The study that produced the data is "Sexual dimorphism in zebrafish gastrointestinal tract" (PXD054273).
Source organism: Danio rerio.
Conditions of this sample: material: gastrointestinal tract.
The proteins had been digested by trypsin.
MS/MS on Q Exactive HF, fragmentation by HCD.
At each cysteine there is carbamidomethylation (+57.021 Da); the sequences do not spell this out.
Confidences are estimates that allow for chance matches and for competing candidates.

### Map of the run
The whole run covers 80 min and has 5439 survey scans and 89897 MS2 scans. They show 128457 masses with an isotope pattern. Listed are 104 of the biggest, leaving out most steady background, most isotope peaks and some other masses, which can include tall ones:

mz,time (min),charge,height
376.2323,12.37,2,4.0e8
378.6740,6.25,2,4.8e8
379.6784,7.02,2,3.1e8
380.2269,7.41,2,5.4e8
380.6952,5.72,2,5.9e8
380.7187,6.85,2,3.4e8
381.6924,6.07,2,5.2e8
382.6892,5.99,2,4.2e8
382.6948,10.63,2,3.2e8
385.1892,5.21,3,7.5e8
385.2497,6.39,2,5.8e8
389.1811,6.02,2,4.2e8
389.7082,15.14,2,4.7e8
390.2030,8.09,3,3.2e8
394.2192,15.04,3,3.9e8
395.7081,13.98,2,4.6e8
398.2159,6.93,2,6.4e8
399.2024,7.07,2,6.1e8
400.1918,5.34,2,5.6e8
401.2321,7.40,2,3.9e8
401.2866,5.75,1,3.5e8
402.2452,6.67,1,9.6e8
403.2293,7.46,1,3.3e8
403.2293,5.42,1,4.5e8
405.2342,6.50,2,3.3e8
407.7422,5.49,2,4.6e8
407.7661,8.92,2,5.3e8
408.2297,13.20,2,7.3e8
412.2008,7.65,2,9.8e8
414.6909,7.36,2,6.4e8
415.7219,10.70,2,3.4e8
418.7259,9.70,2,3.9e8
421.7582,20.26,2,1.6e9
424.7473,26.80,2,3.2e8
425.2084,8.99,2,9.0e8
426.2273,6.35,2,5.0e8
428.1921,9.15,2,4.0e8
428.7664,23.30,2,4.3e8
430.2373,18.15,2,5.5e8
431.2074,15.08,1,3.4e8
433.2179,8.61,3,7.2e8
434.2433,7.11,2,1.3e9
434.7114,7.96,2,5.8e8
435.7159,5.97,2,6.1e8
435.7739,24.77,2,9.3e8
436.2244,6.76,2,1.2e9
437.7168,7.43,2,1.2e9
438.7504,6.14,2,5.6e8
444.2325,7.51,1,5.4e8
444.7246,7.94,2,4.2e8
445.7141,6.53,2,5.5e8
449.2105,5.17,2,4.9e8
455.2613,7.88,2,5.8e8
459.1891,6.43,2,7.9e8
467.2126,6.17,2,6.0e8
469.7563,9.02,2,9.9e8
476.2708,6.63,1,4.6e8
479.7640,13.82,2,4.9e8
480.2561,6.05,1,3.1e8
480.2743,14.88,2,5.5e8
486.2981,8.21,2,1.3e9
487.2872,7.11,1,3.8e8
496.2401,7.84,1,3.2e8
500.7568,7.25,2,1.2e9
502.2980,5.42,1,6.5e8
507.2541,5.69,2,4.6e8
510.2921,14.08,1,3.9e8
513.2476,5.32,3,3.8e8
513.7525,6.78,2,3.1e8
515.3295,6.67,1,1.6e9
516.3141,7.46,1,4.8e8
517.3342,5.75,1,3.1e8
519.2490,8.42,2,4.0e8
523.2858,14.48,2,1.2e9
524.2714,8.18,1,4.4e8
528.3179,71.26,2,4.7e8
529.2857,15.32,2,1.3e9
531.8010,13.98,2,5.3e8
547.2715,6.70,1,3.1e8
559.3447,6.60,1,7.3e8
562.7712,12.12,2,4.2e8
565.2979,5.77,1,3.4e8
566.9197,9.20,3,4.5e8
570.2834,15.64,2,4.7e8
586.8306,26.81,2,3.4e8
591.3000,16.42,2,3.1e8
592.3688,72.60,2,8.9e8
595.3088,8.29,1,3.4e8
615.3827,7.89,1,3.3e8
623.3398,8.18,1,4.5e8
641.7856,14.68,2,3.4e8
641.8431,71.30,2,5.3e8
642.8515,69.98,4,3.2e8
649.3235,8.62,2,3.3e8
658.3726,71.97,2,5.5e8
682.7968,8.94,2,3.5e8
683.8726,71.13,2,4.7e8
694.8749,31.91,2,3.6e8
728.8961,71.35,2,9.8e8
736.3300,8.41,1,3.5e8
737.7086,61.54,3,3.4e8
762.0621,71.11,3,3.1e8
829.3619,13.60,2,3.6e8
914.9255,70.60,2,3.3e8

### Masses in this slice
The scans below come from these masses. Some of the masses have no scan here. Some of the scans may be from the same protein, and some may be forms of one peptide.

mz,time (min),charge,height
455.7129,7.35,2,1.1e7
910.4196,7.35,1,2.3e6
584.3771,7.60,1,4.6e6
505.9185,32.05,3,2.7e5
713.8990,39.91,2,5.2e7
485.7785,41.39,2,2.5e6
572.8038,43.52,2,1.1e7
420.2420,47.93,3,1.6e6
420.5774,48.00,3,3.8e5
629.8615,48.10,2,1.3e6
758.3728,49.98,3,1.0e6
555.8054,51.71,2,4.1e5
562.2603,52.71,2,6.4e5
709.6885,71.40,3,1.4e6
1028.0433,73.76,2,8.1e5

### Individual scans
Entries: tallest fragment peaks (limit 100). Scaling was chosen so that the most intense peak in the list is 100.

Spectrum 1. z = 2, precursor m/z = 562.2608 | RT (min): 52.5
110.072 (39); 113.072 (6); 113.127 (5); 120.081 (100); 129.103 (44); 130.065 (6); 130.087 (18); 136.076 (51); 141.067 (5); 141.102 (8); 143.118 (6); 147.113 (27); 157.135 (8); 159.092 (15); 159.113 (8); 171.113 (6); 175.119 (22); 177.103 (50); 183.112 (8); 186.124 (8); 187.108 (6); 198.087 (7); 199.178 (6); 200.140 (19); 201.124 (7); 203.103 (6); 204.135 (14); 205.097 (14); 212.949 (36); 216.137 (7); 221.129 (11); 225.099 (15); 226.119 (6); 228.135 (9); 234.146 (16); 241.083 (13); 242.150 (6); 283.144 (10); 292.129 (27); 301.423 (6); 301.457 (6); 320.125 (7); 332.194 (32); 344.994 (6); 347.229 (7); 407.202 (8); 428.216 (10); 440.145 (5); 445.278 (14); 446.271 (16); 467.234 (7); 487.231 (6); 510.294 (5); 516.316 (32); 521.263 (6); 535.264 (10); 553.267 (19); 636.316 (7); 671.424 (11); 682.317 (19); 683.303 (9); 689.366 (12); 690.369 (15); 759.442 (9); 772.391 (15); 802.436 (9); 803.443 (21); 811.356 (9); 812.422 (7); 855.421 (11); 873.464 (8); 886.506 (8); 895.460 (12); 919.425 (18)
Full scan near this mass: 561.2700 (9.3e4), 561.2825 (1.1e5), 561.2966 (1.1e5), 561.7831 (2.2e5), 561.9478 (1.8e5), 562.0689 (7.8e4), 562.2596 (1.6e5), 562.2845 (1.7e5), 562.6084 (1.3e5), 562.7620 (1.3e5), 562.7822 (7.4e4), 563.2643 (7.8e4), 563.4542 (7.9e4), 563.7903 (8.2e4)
Interpreted peaks: y1 +K = 147.113, y2 +S = 234.146, y3 +I = 347.229, y4 +Y = 510.294, y6 +DF = 772.391, y7 +M[+15.9949] = 919.425, b2 +GF = 205.097, y1-H2O = 129.103, y1-NH3 = 130.087, y2-H2O = 216.137, y7-CH4SO = 855.421, a2 = 177.103, immonium F = 120.081, immonium Y = 136.076
Best candidate: GFM[+15.9949]DFYISK
Est. probability: 99%
Other possibilities: -
Probably co-isolated: HSLSQEENGSVAIGAGK, charge 3, m/z 561.95; its peaks: y2 = 204.135, b2 = 225.099, y4 = 332.194, y5 = 445.278, y6 = 516.316, b6 = 682.317, y9 = 759.442, b7 = 811.356

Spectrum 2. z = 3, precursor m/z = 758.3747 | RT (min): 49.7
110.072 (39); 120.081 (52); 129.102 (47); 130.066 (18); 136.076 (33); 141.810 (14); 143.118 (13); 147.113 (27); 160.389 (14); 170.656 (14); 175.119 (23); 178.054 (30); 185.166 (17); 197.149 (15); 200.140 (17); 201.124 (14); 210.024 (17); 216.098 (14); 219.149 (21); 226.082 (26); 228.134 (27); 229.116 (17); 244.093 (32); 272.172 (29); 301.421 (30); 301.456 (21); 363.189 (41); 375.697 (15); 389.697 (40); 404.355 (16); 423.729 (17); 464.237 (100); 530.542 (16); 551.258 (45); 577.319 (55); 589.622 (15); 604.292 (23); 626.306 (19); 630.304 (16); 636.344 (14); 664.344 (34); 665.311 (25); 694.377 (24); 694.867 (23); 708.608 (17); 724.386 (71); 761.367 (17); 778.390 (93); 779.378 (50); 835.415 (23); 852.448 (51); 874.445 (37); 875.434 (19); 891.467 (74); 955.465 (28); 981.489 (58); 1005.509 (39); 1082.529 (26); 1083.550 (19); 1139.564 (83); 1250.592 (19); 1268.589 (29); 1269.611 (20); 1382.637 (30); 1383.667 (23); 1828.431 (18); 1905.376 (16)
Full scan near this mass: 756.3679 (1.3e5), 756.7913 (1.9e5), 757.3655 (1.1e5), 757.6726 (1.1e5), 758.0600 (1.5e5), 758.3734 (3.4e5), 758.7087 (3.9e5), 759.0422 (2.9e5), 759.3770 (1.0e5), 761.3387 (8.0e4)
Interpreted peaks: none made
Best candidate: unknown

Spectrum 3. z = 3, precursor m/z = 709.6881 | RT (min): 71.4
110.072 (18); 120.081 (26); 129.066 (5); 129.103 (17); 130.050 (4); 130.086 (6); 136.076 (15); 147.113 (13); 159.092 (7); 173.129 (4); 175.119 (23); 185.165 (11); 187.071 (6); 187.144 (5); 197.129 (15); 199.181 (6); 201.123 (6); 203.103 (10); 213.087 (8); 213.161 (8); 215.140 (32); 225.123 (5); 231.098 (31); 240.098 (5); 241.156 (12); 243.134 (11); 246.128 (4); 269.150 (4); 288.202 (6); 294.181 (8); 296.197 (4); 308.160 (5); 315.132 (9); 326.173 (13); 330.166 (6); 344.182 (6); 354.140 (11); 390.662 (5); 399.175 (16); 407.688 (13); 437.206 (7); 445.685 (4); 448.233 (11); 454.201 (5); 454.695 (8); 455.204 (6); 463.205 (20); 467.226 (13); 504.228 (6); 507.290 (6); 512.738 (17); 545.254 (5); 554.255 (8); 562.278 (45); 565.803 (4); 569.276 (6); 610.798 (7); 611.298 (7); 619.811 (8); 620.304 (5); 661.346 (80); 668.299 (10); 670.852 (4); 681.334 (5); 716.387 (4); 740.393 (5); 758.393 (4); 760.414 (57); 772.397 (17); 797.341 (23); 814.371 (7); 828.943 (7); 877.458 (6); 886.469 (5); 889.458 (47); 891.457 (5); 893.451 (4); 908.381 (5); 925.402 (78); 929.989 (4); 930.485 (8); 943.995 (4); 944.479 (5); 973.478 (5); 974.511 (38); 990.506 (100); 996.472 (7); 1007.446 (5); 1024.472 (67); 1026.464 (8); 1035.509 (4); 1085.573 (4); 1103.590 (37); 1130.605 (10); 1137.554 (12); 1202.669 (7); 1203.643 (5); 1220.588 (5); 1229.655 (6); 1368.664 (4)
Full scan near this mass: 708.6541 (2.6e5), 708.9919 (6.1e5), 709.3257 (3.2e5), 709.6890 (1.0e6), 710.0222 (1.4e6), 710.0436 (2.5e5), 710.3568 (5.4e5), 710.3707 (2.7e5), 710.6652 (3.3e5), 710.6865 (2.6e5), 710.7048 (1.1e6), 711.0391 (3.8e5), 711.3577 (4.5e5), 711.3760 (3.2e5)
Interpreted peaks: y1 +R = 175.119, y2 +I = 288.202, y3 +C = 448.233, y4 +N = 562.278, y5 +V = 661.346, y6 +V = 760.414, y7 +E = 889.458, y8 +T = 990.506, y9 +I = 1103.590, y10 +V = 1202.669, b3 +DTH = 354.140, b4 +L = 467.226, b5 +S = 554.255, b6 +N = 668.299, b7 +E = 797.341, b7 2+ = 399.175, b8 +Q = 925.402, b8 2+ = 463.205, b9 +V = 1024.472, b9 2+ = 512.738, b10 +I = 1137.554, b10 2+ = 569.276, b11 2+ +T = 619.811, y4-NH3 = 545.254, y8-NH3 = 973.478, y9-H2O = 1085.573, b7-NH3 2+ = 390.662, b8-NH3 = 908.381, b8-H2O 2+ = 454.201, b8-NH3 2+ = 454.695, b9-NH3 = 1007.446, b9-NH3 2+ = 504.228, b11-H2O = 1220.588, b11-H2O 2+ = 610.798, b11-NH3 2+ = 611.298, a9 = 996.472, int LS-CO = 173.129, int VI-CO = 185.165, int IT-CO = 187.144, int IT-H2O = 197.129, int LS = 201.123, int TE-CO = 203.103, int TE-H2O = 213.087, int VI = 213.161, int IT = 215.140, int TE = 231.098, int ITE-H2O = 326.173, int TEV = 330.166, int ITE = 344.182, immonium H = 110.072
Best candidate: DTHLSNEQVITEVVNCIR
Est. probability: 99%
Other possibilities: -

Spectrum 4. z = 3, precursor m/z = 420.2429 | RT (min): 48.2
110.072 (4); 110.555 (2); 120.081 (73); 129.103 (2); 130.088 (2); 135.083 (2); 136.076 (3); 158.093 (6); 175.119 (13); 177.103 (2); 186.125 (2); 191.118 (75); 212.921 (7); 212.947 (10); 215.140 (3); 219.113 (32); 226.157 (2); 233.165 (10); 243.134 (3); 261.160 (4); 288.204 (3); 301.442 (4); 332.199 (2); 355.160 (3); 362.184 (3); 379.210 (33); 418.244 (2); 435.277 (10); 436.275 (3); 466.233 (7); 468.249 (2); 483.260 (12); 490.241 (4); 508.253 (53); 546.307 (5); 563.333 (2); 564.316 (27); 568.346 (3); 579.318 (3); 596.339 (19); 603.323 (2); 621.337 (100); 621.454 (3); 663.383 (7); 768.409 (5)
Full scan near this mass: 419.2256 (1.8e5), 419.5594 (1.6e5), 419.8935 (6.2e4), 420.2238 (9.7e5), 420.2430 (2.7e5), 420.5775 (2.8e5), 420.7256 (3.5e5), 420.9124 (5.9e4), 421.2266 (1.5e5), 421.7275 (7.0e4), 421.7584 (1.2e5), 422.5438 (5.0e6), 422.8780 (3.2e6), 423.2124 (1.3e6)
Interpreted peaks: y1 +R = 175.119, y2 +L = 288.204, y3 +F = 435.277, y4 +E = 564.316, y5 +V = 663.383, y5 2+ = 332.199, b2 +KP = 226.157, b4 +EQ = 483.260, b5 +I = 596.339, y1-NH3 = 158.093, y3-NH3 = 418.244, y4-H2O = 546.307, b4-NH3 = 466.233, b5-NH3 = 579.318, a5 = 568.346, int PEQ = 355.160, int PEQI = 468.249, immonium F = 120.081
Best candidate: KPEQIVEFLR
Est. probability: 99%
Other possibilities: -
Probably co-isolated: AFLEGFR, charge 2, m/z 420.22; its peaks: b2 = 219.113, y3 = 379.210, y4 = 508.253, y5 = 621.337, y6 = 768.409

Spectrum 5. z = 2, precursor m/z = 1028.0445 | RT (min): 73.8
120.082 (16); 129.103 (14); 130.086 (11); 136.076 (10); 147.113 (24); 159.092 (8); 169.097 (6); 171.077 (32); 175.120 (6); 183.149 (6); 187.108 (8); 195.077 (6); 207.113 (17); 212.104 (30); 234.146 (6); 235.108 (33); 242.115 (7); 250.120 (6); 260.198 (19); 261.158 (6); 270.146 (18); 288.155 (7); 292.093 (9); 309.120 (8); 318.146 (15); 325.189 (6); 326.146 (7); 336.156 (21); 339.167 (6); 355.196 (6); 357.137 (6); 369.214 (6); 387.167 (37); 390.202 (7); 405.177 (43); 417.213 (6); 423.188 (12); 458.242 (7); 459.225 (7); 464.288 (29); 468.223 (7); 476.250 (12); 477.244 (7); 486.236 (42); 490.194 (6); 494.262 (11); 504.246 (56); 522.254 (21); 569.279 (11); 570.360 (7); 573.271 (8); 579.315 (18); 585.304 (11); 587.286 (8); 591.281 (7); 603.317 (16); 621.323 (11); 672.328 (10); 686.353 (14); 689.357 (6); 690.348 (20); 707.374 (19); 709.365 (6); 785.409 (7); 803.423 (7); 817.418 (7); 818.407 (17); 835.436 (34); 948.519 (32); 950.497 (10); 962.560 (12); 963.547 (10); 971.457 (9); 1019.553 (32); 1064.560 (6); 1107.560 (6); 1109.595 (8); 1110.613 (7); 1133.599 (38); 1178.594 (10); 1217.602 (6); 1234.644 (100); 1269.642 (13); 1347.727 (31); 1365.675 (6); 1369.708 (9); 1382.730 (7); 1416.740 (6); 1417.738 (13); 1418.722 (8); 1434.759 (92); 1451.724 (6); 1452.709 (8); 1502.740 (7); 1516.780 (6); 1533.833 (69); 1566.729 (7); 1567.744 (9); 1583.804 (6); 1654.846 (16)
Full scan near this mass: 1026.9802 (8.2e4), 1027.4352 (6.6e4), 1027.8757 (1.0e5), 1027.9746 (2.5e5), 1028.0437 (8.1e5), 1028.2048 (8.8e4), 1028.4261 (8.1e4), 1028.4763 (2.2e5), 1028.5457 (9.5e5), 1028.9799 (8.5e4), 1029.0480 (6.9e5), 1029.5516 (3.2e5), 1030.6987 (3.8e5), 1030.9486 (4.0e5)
Interpreted peaks: y1 +K = 147.113, y2 +I = 260.198, y4 +GF = 464.288, y5 +D = 579.315, y6 +Q = 707.374, y7 +Q = 835.436, y8 +L = 948.519, y9 +A = 1019.553, y10 +N = 1133.599, y11 +T = 1234.644, y12 +I = 1347.727, y13 +S = 1434.759, y14 +V = 1533.833, b2 +SF = 235.108, b3 +T = 336.156, b4 +S = 423.188, b5 +V = 522.254, b6 +V = 621.323, b11 = 1107.560, y1-H2O = 129.103, y1-NH3 = 130.086, y6-H2O = 689.357, y7-H2O = 817.418, y7-NH3 = 818.407, y13-H2O = 1416.740, y13-NH3 = 1417.738, y13-NH3 2+ = 709.365, b3-H2O = 318.146, b4-H2O = 405.177, b5-H2O = 504.246, b6-H2O = 603.317, b7-H2O = 690.348, a2 = 207.113, a5 = 494.262, int SV-H2O = 169.097, int SV = 187.108, int FI = 261.158, int TSV-H2O = 270.146, int TSV = 288.155, immonium F = 120.082
Best candidate: SFTSVVSITNALQQDGFIK
Est. probability: 99%
Other possibilities: -

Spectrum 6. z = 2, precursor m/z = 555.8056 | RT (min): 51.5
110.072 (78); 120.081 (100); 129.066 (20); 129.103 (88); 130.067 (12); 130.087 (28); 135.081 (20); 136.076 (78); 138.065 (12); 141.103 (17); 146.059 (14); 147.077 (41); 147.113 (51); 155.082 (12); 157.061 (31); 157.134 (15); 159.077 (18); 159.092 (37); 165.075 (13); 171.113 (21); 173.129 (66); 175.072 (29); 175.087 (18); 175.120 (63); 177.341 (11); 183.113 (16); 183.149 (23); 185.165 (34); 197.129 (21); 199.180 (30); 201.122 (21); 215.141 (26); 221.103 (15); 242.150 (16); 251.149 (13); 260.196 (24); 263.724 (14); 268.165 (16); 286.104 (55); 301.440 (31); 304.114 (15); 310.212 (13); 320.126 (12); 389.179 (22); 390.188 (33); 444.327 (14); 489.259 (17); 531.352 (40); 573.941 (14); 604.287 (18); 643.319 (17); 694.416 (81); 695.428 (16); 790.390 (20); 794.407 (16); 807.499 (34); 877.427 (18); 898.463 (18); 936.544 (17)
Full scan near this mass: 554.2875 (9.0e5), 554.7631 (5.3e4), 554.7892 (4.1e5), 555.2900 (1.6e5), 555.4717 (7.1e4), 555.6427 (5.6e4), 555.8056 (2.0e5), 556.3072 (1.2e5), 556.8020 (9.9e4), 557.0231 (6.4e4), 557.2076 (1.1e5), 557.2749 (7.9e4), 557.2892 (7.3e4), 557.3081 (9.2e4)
Interpreted peaks: y1 +K = 147.113, y2 +I = 260.196, y5 +SAL = 531.352, y6 +Y = 694.416, y7 +L = 807.499, y8 +E = 936.544, b2 +SS = 175.072, b3 +E = 304.114, y1-H2O = 129.103, y1-NH3 = 130.087, b2-H2O = 157.061, b3-H2O = 286.104, a2 = 147.077, immonium Y = 136.076
Best candidate: SSELYSALIK
Est. probability: 99%
Other possibilities: -

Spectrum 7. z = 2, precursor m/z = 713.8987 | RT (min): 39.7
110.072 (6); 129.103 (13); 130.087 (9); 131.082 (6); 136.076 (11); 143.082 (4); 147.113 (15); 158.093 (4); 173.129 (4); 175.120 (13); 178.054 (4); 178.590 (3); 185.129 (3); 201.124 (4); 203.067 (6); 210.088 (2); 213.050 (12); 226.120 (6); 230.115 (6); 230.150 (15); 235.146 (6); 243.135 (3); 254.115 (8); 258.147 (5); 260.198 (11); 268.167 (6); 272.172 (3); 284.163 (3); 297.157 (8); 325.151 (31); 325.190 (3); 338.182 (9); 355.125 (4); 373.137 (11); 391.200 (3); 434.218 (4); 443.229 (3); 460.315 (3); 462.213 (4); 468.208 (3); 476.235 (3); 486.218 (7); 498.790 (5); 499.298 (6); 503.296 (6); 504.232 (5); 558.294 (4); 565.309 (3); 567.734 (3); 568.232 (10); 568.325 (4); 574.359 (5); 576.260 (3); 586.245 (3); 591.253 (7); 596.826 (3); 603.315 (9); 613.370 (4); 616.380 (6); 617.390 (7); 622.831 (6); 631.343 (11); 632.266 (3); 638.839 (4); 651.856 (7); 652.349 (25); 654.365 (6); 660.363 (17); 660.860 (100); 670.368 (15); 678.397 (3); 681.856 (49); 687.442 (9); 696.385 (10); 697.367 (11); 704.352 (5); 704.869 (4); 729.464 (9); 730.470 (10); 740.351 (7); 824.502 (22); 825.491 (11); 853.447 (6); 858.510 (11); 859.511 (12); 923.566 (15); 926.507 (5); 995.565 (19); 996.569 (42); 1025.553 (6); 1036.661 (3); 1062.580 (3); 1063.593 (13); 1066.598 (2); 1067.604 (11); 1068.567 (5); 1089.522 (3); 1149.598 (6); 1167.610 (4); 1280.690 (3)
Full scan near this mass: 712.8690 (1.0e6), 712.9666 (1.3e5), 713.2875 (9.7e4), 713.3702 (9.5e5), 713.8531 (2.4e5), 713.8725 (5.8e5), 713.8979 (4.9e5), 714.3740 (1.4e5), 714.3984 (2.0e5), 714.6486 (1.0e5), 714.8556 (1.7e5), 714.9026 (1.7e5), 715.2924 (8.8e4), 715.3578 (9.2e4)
Interpreted peaks: y1 +K = 147.113, y2 +I = 260.198, y4 +TV = 460.315, y7 +DLH = 825.491, b2 +KT = 230.150, b11 = 1167.610, b12 +I = 1280.690, y1-H2O = 129.103, y1-NH3 = 130.087, b3-NH3 = 284.163, b11-H2O = 1149.598, immonium H = 110.072
Best candidate: KTAEATDLHTVIK
Est. probability: 90%
Other possibilities: -

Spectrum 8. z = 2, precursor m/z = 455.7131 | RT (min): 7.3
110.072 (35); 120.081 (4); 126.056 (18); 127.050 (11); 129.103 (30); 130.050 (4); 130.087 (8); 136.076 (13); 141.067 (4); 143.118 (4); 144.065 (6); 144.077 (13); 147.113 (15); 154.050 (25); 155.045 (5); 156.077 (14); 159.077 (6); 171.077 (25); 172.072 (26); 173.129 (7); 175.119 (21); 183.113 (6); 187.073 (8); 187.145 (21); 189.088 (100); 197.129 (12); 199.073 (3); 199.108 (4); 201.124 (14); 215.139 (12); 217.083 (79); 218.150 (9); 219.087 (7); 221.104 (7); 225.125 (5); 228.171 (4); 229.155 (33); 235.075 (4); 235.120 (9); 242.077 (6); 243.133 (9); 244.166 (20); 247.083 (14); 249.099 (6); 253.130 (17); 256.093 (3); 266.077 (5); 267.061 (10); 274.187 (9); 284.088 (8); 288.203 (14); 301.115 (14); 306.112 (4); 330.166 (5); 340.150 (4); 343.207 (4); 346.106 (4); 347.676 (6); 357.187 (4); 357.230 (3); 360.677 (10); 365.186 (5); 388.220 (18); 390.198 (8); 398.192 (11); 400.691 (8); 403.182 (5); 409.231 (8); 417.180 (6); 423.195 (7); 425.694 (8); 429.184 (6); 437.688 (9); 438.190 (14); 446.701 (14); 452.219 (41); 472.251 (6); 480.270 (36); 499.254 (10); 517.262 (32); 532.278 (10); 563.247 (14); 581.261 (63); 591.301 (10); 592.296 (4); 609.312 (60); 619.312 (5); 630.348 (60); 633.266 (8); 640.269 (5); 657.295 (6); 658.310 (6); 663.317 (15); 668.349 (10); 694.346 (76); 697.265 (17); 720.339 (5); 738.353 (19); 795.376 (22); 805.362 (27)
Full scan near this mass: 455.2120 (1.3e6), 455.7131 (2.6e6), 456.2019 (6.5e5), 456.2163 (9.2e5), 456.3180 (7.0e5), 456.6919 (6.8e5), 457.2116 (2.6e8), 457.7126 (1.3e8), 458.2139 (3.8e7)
Interpreted peaks: y1 +K = 147.113, y2 +A = 218.150, y3 +M[+15.9949] = 365.186, y4 +S = 452.219, y5 +E = 581.261, y6 +I = 694.346, y6 2+ = 347.676, b2 +SE = 217.083, b3 +I = 330.166, y1-H2O = 129.103, y1-NH3 = 130.087, y2-NH3 = 201.124, y4-CH4SO = 388.220, y5-CH4SO = 517.262, y5-H2O = 563.247, y6-CH4SO = 630.348, b2-H2O = 199.073, a2 = 189.088, int SM[+15.9949]A = 306.112
Best candidate: SEIESM[+15.9949]AK
Est. probability: 99%
Other possibilities: -

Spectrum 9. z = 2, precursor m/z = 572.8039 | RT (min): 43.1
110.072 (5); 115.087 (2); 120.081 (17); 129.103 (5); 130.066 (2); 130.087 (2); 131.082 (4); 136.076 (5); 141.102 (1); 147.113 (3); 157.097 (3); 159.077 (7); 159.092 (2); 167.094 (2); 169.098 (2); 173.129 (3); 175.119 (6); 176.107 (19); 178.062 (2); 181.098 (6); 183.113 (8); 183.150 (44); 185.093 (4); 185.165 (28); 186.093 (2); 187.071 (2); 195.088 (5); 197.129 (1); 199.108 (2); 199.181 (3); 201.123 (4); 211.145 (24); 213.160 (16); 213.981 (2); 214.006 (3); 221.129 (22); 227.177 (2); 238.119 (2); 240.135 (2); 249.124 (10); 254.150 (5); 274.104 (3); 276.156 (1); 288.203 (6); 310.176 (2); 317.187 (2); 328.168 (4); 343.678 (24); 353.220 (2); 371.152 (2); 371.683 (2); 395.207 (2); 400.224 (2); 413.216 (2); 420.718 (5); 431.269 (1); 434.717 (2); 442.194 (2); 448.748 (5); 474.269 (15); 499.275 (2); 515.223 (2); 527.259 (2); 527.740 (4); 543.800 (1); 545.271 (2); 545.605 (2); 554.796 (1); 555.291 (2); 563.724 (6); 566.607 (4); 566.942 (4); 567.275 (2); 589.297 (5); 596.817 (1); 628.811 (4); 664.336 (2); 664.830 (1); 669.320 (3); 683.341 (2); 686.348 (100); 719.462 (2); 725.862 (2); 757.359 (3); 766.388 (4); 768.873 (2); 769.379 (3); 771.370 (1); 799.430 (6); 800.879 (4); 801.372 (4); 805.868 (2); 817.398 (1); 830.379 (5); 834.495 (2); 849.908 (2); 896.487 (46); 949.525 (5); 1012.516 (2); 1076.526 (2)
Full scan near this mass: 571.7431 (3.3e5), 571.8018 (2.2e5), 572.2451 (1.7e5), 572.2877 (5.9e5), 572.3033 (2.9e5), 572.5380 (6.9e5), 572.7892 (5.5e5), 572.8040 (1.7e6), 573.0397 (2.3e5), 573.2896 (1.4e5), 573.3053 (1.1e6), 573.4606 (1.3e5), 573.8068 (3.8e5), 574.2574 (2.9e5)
Interpreted peaks: y1 +R = 175.119, y2 +L = 288.203, y4 +GE = 474.269, y5 +D = 589.297, y6 +P = 686.348, y6 2+ = 343.678, y7 +L = 799.430, y7 2+ = 400.224, y8 +P = 896.487, y8 2+ = 448.748, y9 2+ +T = 499.275, b2 +FT = 249.124, y6-NH3 = 669.320, b3-H2O = 328.168, a2 = 221.129, int GE-CO = 159.077, int TP-H2O = 181.098, int PL-CO = 183.150, int GE = 187.071, int TP = 199.108, int PL = 211.145, immonium F = 120.081
Best candidate: FTPLPDGELR
Est. probability: 99%
Other possibilities: -

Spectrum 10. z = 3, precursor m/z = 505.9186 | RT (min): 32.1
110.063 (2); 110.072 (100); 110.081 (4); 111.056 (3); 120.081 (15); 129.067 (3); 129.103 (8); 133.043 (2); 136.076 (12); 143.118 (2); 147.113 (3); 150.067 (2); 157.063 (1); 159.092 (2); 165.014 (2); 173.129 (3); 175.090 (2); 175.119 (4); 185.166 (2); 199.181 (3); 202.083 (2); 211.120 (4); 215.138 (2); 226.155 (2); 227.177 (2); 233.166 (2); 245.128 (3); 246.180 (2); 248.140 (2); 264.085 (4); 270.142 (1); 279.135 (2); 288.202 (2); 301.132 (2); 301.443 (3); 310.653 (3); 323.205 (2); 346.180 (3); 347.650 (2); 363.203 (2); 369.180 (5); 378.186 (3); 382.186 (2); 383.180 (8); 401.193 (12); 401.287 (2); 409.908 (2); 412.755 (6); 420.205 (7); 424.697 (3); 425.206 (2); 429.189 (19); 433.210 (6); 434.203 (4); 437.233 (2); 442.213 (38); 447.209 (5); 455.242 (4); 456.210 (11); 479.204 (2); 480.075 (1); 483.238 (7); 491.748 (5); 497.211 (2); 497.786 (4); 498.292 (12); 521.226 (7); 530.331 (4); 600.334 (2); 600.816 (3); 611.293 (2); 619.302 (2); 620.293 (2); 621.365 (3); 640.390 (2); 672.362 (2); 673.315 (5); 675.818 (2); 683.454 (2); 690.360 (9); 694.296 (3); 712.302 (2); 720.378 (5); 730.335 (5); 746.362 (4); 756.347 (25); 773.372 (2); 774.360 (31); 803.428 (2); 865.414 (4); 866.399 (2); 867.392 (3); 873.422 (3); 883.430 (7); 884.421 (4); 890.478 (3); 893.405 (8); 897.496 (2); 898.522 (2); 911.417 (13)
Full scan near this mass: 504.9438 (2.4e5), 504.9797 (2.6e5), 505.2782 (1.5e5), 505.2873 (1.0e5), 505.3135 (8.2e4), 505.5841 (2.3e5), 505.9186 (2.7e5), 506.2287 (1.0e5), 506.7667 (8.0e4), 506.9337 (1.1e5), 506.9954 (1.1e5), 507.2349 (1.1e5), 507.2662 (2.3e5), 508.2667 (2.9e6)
Interpreted peaks: y1 +R = 175.119, y2 +I = 288.202, y3 +I = 401.287, y4 +E = 530.331, y5 +C = 690.360, y7 +SL = 890.478, b5 = 497.211, b7 +QS = 712.302, y7-NH3 2+ = 437.233, b5-H2O = 479.204, b7-H2O = 694.296, b7-H2O 2+ = 347.650, immonium H = 110.072, immonium C(cam) = 133.043
Best candidate: HSNASQSLCEIIR isolated at M+1
Est. probability: 90%
Other possibilities: -

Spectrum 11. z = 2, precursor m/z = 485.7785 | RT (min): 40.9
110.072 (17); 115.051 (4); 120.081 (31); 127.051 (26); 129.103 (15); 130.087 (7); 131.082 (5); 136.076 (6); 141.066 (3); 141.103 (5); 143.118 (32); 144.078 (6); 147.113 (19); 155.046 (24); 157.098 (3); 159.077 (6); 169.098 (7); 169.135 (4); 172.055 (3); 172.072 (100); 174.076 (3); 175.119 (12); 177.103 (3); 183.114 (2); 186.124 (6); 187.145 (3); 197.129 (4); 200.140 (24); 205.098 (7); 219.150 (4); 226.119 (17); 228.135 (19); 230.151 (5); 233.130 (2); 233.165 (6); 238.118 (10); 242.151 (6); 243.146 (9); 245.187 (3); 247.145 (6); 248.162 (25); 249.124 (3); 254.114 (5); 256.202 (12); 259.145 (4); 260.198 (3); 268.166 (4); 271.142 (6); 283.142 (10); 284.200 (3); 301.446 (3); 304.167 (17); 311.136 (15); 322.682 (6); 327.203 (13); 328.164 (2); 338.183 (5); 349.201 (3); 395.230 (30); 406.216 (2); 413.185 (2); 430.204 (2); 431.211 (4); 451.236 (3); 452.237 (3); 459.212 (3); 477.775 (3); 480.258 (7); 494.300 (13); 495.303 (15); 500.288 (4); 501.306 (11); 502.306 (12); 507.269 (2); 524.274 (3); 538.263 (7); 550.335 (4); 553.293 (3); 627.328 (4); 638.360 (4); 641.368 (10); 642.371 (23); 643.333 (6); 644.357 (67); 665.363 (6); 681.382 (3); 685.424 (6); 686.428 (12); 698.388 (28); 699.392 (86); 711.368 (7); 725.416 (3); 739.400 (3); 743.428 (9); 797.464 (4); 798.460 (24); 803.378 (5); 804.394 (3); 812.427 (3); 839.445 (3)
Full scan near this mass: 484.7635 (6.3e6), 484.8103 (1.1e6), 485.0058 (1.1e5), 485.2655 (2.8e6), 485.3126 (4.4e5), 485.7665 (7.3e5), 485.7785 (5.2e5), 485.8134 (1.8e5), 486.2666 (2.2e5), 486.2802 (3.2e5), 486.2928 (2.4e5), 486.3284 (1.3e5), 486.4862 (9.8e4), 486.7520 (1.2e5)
Interpreted peaks: y1 +R = 175.119, y5 = 644.357, y5 2+ = 322.682, y6 +V = 743.428, b2 +NL = 228.135, b3 +V = 327.203, y3-NH3 = 431.211, y5-NH3 = 627.328, a2 = 200.140
Best candidate: NLVPVLCR
Est. probability: 85%
Other possibilities: -
Probably co-isolated: GNVGFVFTK, charge 2, m/z 484.76; its peaks: y1 = 147.113, b2 = 172.072, y2 = 248.162, b3 = 271.142, b4 = 328.164, y3 = 395.230, y4 = 494.300, y5 = 641.368, y6 = 698.388

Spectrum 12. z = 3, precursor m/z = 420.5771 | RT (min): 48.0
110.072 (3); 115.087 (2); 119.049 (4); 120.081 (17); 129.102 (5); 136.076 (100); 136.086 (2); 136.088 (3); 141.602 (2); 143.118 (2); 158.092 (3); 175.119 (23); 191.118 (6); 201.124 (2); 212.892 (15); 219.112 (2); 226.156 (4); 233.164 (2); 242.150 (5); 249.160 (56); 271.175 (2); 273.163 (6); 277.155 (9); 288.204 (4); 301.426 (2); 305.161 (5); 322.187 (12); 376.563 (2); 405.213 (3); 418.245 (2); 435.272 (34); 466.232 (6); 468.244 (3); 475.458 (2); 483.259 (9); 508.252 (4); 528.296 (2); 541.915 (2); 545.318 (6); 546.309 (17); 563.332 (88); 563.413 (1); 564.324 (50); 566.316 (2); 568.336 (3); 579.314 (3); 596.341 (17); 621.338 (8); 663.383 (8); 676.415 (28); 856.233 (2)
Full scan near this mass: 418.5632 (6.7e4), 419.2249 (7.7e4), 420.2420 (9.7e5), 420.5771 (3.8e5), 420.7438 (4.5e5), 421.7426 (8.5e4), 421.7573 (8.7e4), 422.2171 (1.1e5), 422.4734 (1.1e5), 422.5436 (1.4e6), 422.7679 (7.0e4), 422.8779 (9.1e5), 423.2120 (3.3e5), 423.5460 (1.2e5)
Interpreted peaks: y1 +R = 175.119, y2 +L = 288.204, y3 +F = 435.272, y5 +VE = 663.383, b2 +KP = 226.156, b4 +EQ = 483.259, b5 +I = 596.341, y1-NH3 = 158.092, y2-NH3 = 271.175, y3-NH3 = 418.245, y4-H2O = 546.309, b4-NH3 = 466.232, b5-NH3 = 579.314, int PEQI = 468.244, immonium F = 120.081
Best candidate: KPEQIVEFLR isolated at M+1
Est. probability: 99%
Other possibilities: -

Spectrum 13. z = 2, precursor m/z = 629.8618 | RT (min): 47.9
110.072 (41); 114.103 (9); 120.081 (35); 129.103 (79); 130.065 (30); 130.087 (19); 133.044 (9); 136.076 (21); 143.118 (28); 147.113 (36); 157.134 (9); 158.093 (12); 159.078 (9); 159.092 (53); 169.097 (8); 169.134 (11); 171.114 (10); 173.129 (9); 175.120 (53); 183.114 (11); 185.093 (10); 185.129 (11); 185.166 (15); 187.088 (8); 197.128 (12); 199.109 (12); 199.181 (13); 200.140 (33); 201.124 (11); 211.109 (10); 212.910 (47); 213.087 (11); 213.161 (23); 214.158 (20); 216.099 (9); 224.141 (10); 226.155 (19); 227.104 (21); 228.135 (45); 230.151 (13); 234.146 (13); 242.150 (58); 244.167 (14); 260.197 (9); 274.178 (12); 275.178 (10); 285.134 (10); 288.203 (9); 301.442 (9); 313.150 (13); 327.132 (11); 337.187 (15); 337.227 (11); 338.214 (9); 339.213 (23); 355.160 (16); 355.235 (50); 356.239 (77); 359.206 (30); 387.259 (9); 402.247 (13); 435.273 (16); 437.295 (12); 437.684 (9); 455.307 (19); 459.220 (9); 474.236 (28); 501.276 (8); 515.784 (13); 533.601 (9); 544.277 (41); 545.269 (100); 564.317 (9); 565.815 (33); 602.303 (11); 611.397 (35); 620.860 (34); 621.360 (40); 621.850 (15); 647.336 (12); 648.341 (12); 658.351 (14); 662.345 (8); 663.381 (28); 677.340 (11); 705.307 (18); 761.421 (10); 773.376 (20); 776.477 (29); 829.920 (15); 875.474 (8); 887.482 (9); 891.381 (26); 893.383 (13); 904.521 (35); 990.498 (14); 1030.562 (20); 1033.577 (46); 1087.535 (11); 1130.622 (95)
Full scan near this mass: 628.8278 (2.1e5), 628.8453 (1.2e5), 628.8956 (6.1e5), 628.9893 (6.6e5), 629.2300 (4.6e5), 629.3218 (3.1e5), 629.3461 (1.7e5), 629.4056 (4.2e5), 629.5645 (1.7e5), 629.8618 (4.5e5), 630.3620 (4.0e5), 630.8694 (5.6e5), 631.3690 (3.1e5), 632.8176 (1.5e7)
Same neutral mass as scan 4, in a different charge state and at about the same time. Shared peaks include scan 4's b2, y1, y2, y3, y4 and y5.
Interpreted peaks: y1 +R = 175.120, y2 +L = 288.203, y3 +F = 435.273, y4 +E = 564.317, y5 +V = 663.381, y6 +I = 776.477, y7 +Q = 904.521, y8 +E = 1033.577, y9 +P = 1130.622, y9 2+ = 565.815, b2 +KP = 226.155, y1-NH3 = 158.093, y7-NH3 = 887.482, b3-H2O = 337.187, prec-H2O 2+ = 620.860, prec-NH3 2+ = 621.360, int PEQ = 355.160, immonium F = 120.081
Best candidate: KPEQIVEFLR
Est. probability: 99%
Other possibilities: -

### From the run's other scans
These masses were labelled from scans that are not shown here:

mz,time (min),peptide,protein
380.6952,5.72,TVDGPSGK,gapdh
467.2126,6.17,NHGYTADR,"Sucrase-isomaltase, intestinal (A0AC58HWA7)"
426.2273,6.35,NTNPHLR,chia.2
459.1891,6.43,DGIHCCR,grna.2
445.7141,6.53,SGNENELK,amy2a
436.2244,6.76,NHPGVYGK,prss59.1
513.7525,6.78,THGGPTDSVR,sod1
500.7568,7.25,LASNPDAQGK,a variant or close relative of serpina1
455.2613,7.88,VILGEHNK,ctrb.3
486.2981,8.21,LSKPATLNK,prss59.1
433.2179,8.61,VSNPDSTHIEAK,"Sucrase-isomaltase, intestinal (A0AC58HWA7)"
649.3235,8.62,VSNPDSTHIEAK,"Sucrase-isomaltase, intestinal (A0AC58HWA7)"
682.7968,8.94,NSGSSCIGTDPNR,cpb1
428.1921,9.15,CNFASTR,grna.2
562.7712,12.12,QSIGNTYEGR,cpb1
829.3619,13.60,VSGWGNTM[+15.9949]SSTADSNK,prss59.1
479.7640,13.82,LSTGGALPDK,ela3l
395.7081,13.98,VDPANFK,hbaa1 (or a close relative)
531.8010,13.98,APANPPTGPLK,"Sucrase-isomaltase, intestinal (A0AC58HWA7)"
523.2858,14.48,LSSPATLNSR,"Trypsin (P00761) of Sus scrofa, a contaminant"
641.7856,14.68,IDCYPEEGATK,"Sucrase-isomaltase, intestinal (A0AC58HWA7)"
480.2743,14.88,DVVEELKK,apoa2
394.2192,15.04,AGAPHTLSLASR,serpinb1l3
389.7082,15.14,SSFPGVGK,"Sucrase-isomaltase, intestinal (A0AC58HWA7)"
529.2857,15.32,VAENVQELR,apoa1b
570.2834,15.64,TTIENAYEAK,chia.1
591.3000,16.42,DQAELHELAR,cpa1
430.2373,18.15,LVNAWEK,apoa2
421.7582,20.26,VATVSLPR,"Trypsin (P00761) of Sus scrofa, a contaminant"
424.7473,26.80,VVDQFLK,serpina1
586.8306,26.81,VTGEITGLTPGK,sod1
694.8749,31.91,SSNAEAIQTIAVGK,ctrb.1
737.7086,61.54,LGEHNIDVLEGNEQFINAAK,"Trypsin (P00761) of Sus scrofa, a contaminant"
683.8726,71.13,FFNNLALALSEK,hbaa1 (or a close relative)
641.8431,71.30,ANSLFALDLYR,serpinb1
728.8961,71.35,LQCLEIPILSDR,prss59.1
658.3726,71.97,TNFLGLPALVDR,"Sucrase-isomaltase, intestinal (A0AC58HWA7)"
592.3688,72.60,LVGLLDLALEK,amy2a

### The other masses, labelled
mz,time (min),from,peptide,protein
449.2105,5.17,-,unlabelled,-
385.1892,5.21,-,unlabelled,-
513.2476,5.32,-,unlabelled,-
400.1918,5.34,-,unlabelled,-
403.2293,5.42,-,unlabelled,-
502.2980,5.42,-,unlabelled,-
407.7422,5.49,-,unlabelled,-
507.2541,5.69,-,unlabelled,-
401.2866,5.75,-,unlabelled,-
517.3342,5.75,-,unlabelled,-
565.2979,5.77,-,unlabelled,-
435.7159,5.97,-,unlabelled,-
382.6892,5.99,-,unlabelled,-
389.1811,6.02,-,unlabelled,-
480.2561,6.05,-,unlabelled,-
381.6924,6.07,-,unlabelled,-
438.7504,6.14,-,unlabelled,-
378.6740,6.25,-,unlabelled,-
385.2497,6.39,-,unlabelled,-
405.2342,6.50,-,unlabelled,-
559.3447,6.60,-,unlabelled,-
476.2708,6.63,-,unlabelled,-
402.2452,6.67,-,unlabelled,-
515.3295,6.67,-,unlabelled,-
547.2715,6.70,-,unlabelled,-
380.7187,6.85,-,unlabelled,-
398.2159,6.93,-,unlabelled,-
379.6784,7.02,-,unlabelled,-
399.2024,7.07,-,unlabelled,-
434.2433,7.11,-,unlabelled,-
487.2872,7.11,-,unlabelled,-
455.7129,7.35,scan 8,SEIESM[+15.9949]AK,zmpste24
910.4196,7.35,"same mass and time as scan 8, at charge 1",SEIESM[+15.9949]AK,zmpste24
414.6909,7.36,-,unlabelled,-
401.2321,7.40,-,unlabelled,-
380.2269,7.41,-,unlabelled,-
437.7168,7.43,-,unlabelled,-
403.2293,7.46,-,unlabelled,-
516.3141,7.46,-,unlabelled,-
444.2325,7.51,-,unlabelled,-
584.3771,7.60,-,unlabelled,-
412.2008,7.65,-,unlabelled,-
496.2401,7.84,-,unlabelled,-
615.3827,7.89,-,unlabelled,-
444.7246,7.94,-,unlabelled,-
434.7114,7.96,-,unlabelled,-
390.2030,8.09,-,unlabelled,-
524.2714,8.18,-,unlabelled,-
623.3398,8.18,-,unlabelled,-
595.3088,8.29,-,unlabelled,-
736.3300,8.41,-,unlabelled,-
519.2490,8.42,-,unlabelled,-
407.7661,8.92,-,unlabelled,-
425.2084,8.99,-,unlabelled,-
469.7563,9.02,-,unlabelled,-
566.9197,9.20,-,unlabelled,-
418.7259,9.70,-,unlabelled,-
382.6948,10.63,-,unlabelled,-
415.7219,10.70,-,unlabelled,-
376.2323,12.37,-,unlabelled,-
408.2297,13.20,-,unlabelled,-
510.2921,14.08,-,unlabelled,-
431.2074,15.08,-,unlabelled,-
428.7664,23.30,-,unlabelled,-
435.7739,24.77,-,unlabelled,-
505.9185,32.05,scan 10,HSNASQSLCEIIR isolated at M+1,ppp6r3
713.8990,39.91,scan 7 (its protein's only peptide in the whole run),KTAEATDLHTVIK,Uncharacterized protein isoform X1 (A0AC58JB65) (rests on one peptide)
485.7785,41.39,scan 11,NLVPVLCR,tm6sf2a
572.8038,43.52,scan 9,FTPLPDGELR,zmpste24
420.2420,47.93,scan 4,KPEQIVEFLR,ppp6r3
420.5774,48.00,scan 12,KPEQIVEFLR isolated at M+1,ppp6r3
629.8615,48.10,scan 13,KPEQIVEFLR,ppp6r3
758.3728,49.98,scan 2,unlabelled,-
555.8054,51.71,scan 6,SSELYSALIK,zmpste24
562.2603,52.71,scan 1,GFM[+15.9949]DFYISK,tm6sf2a
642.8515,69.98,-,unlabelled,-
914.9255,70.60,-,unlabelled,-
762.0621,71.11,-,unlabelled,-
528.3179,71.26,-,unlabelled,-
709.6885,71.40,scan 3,DTHLSNEQVITEVVNCIR,Uncharacterized protein LOC768150 (Q08BI4)
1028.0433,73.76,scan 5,SFTSVVSITNALQQDGFIK,tm6sf2a

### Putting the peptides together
- Scans 1, 5 and 11: 3 peptides of Zgc:85843 (tm6sf2a, Q6NWB2). These scans cover residues 37-64 and 132-139 of its 342 residues.
- Scans 4, 10, 12 and 13: 2 peptides of Serine/threonine-protein phosphatase 6 regulatory subunit 3 isoform X1 (ppp6r3, A0AC58IUF1). These scans cover residues 135-144 and 208-220 of its 928 residues.
- Scans 6, 8 and 9: 3 peptides of CAAX prenyl protease (zmpste24, Q802Z1). These scans cover residues 221-238 and 421-430 of its 468 residues.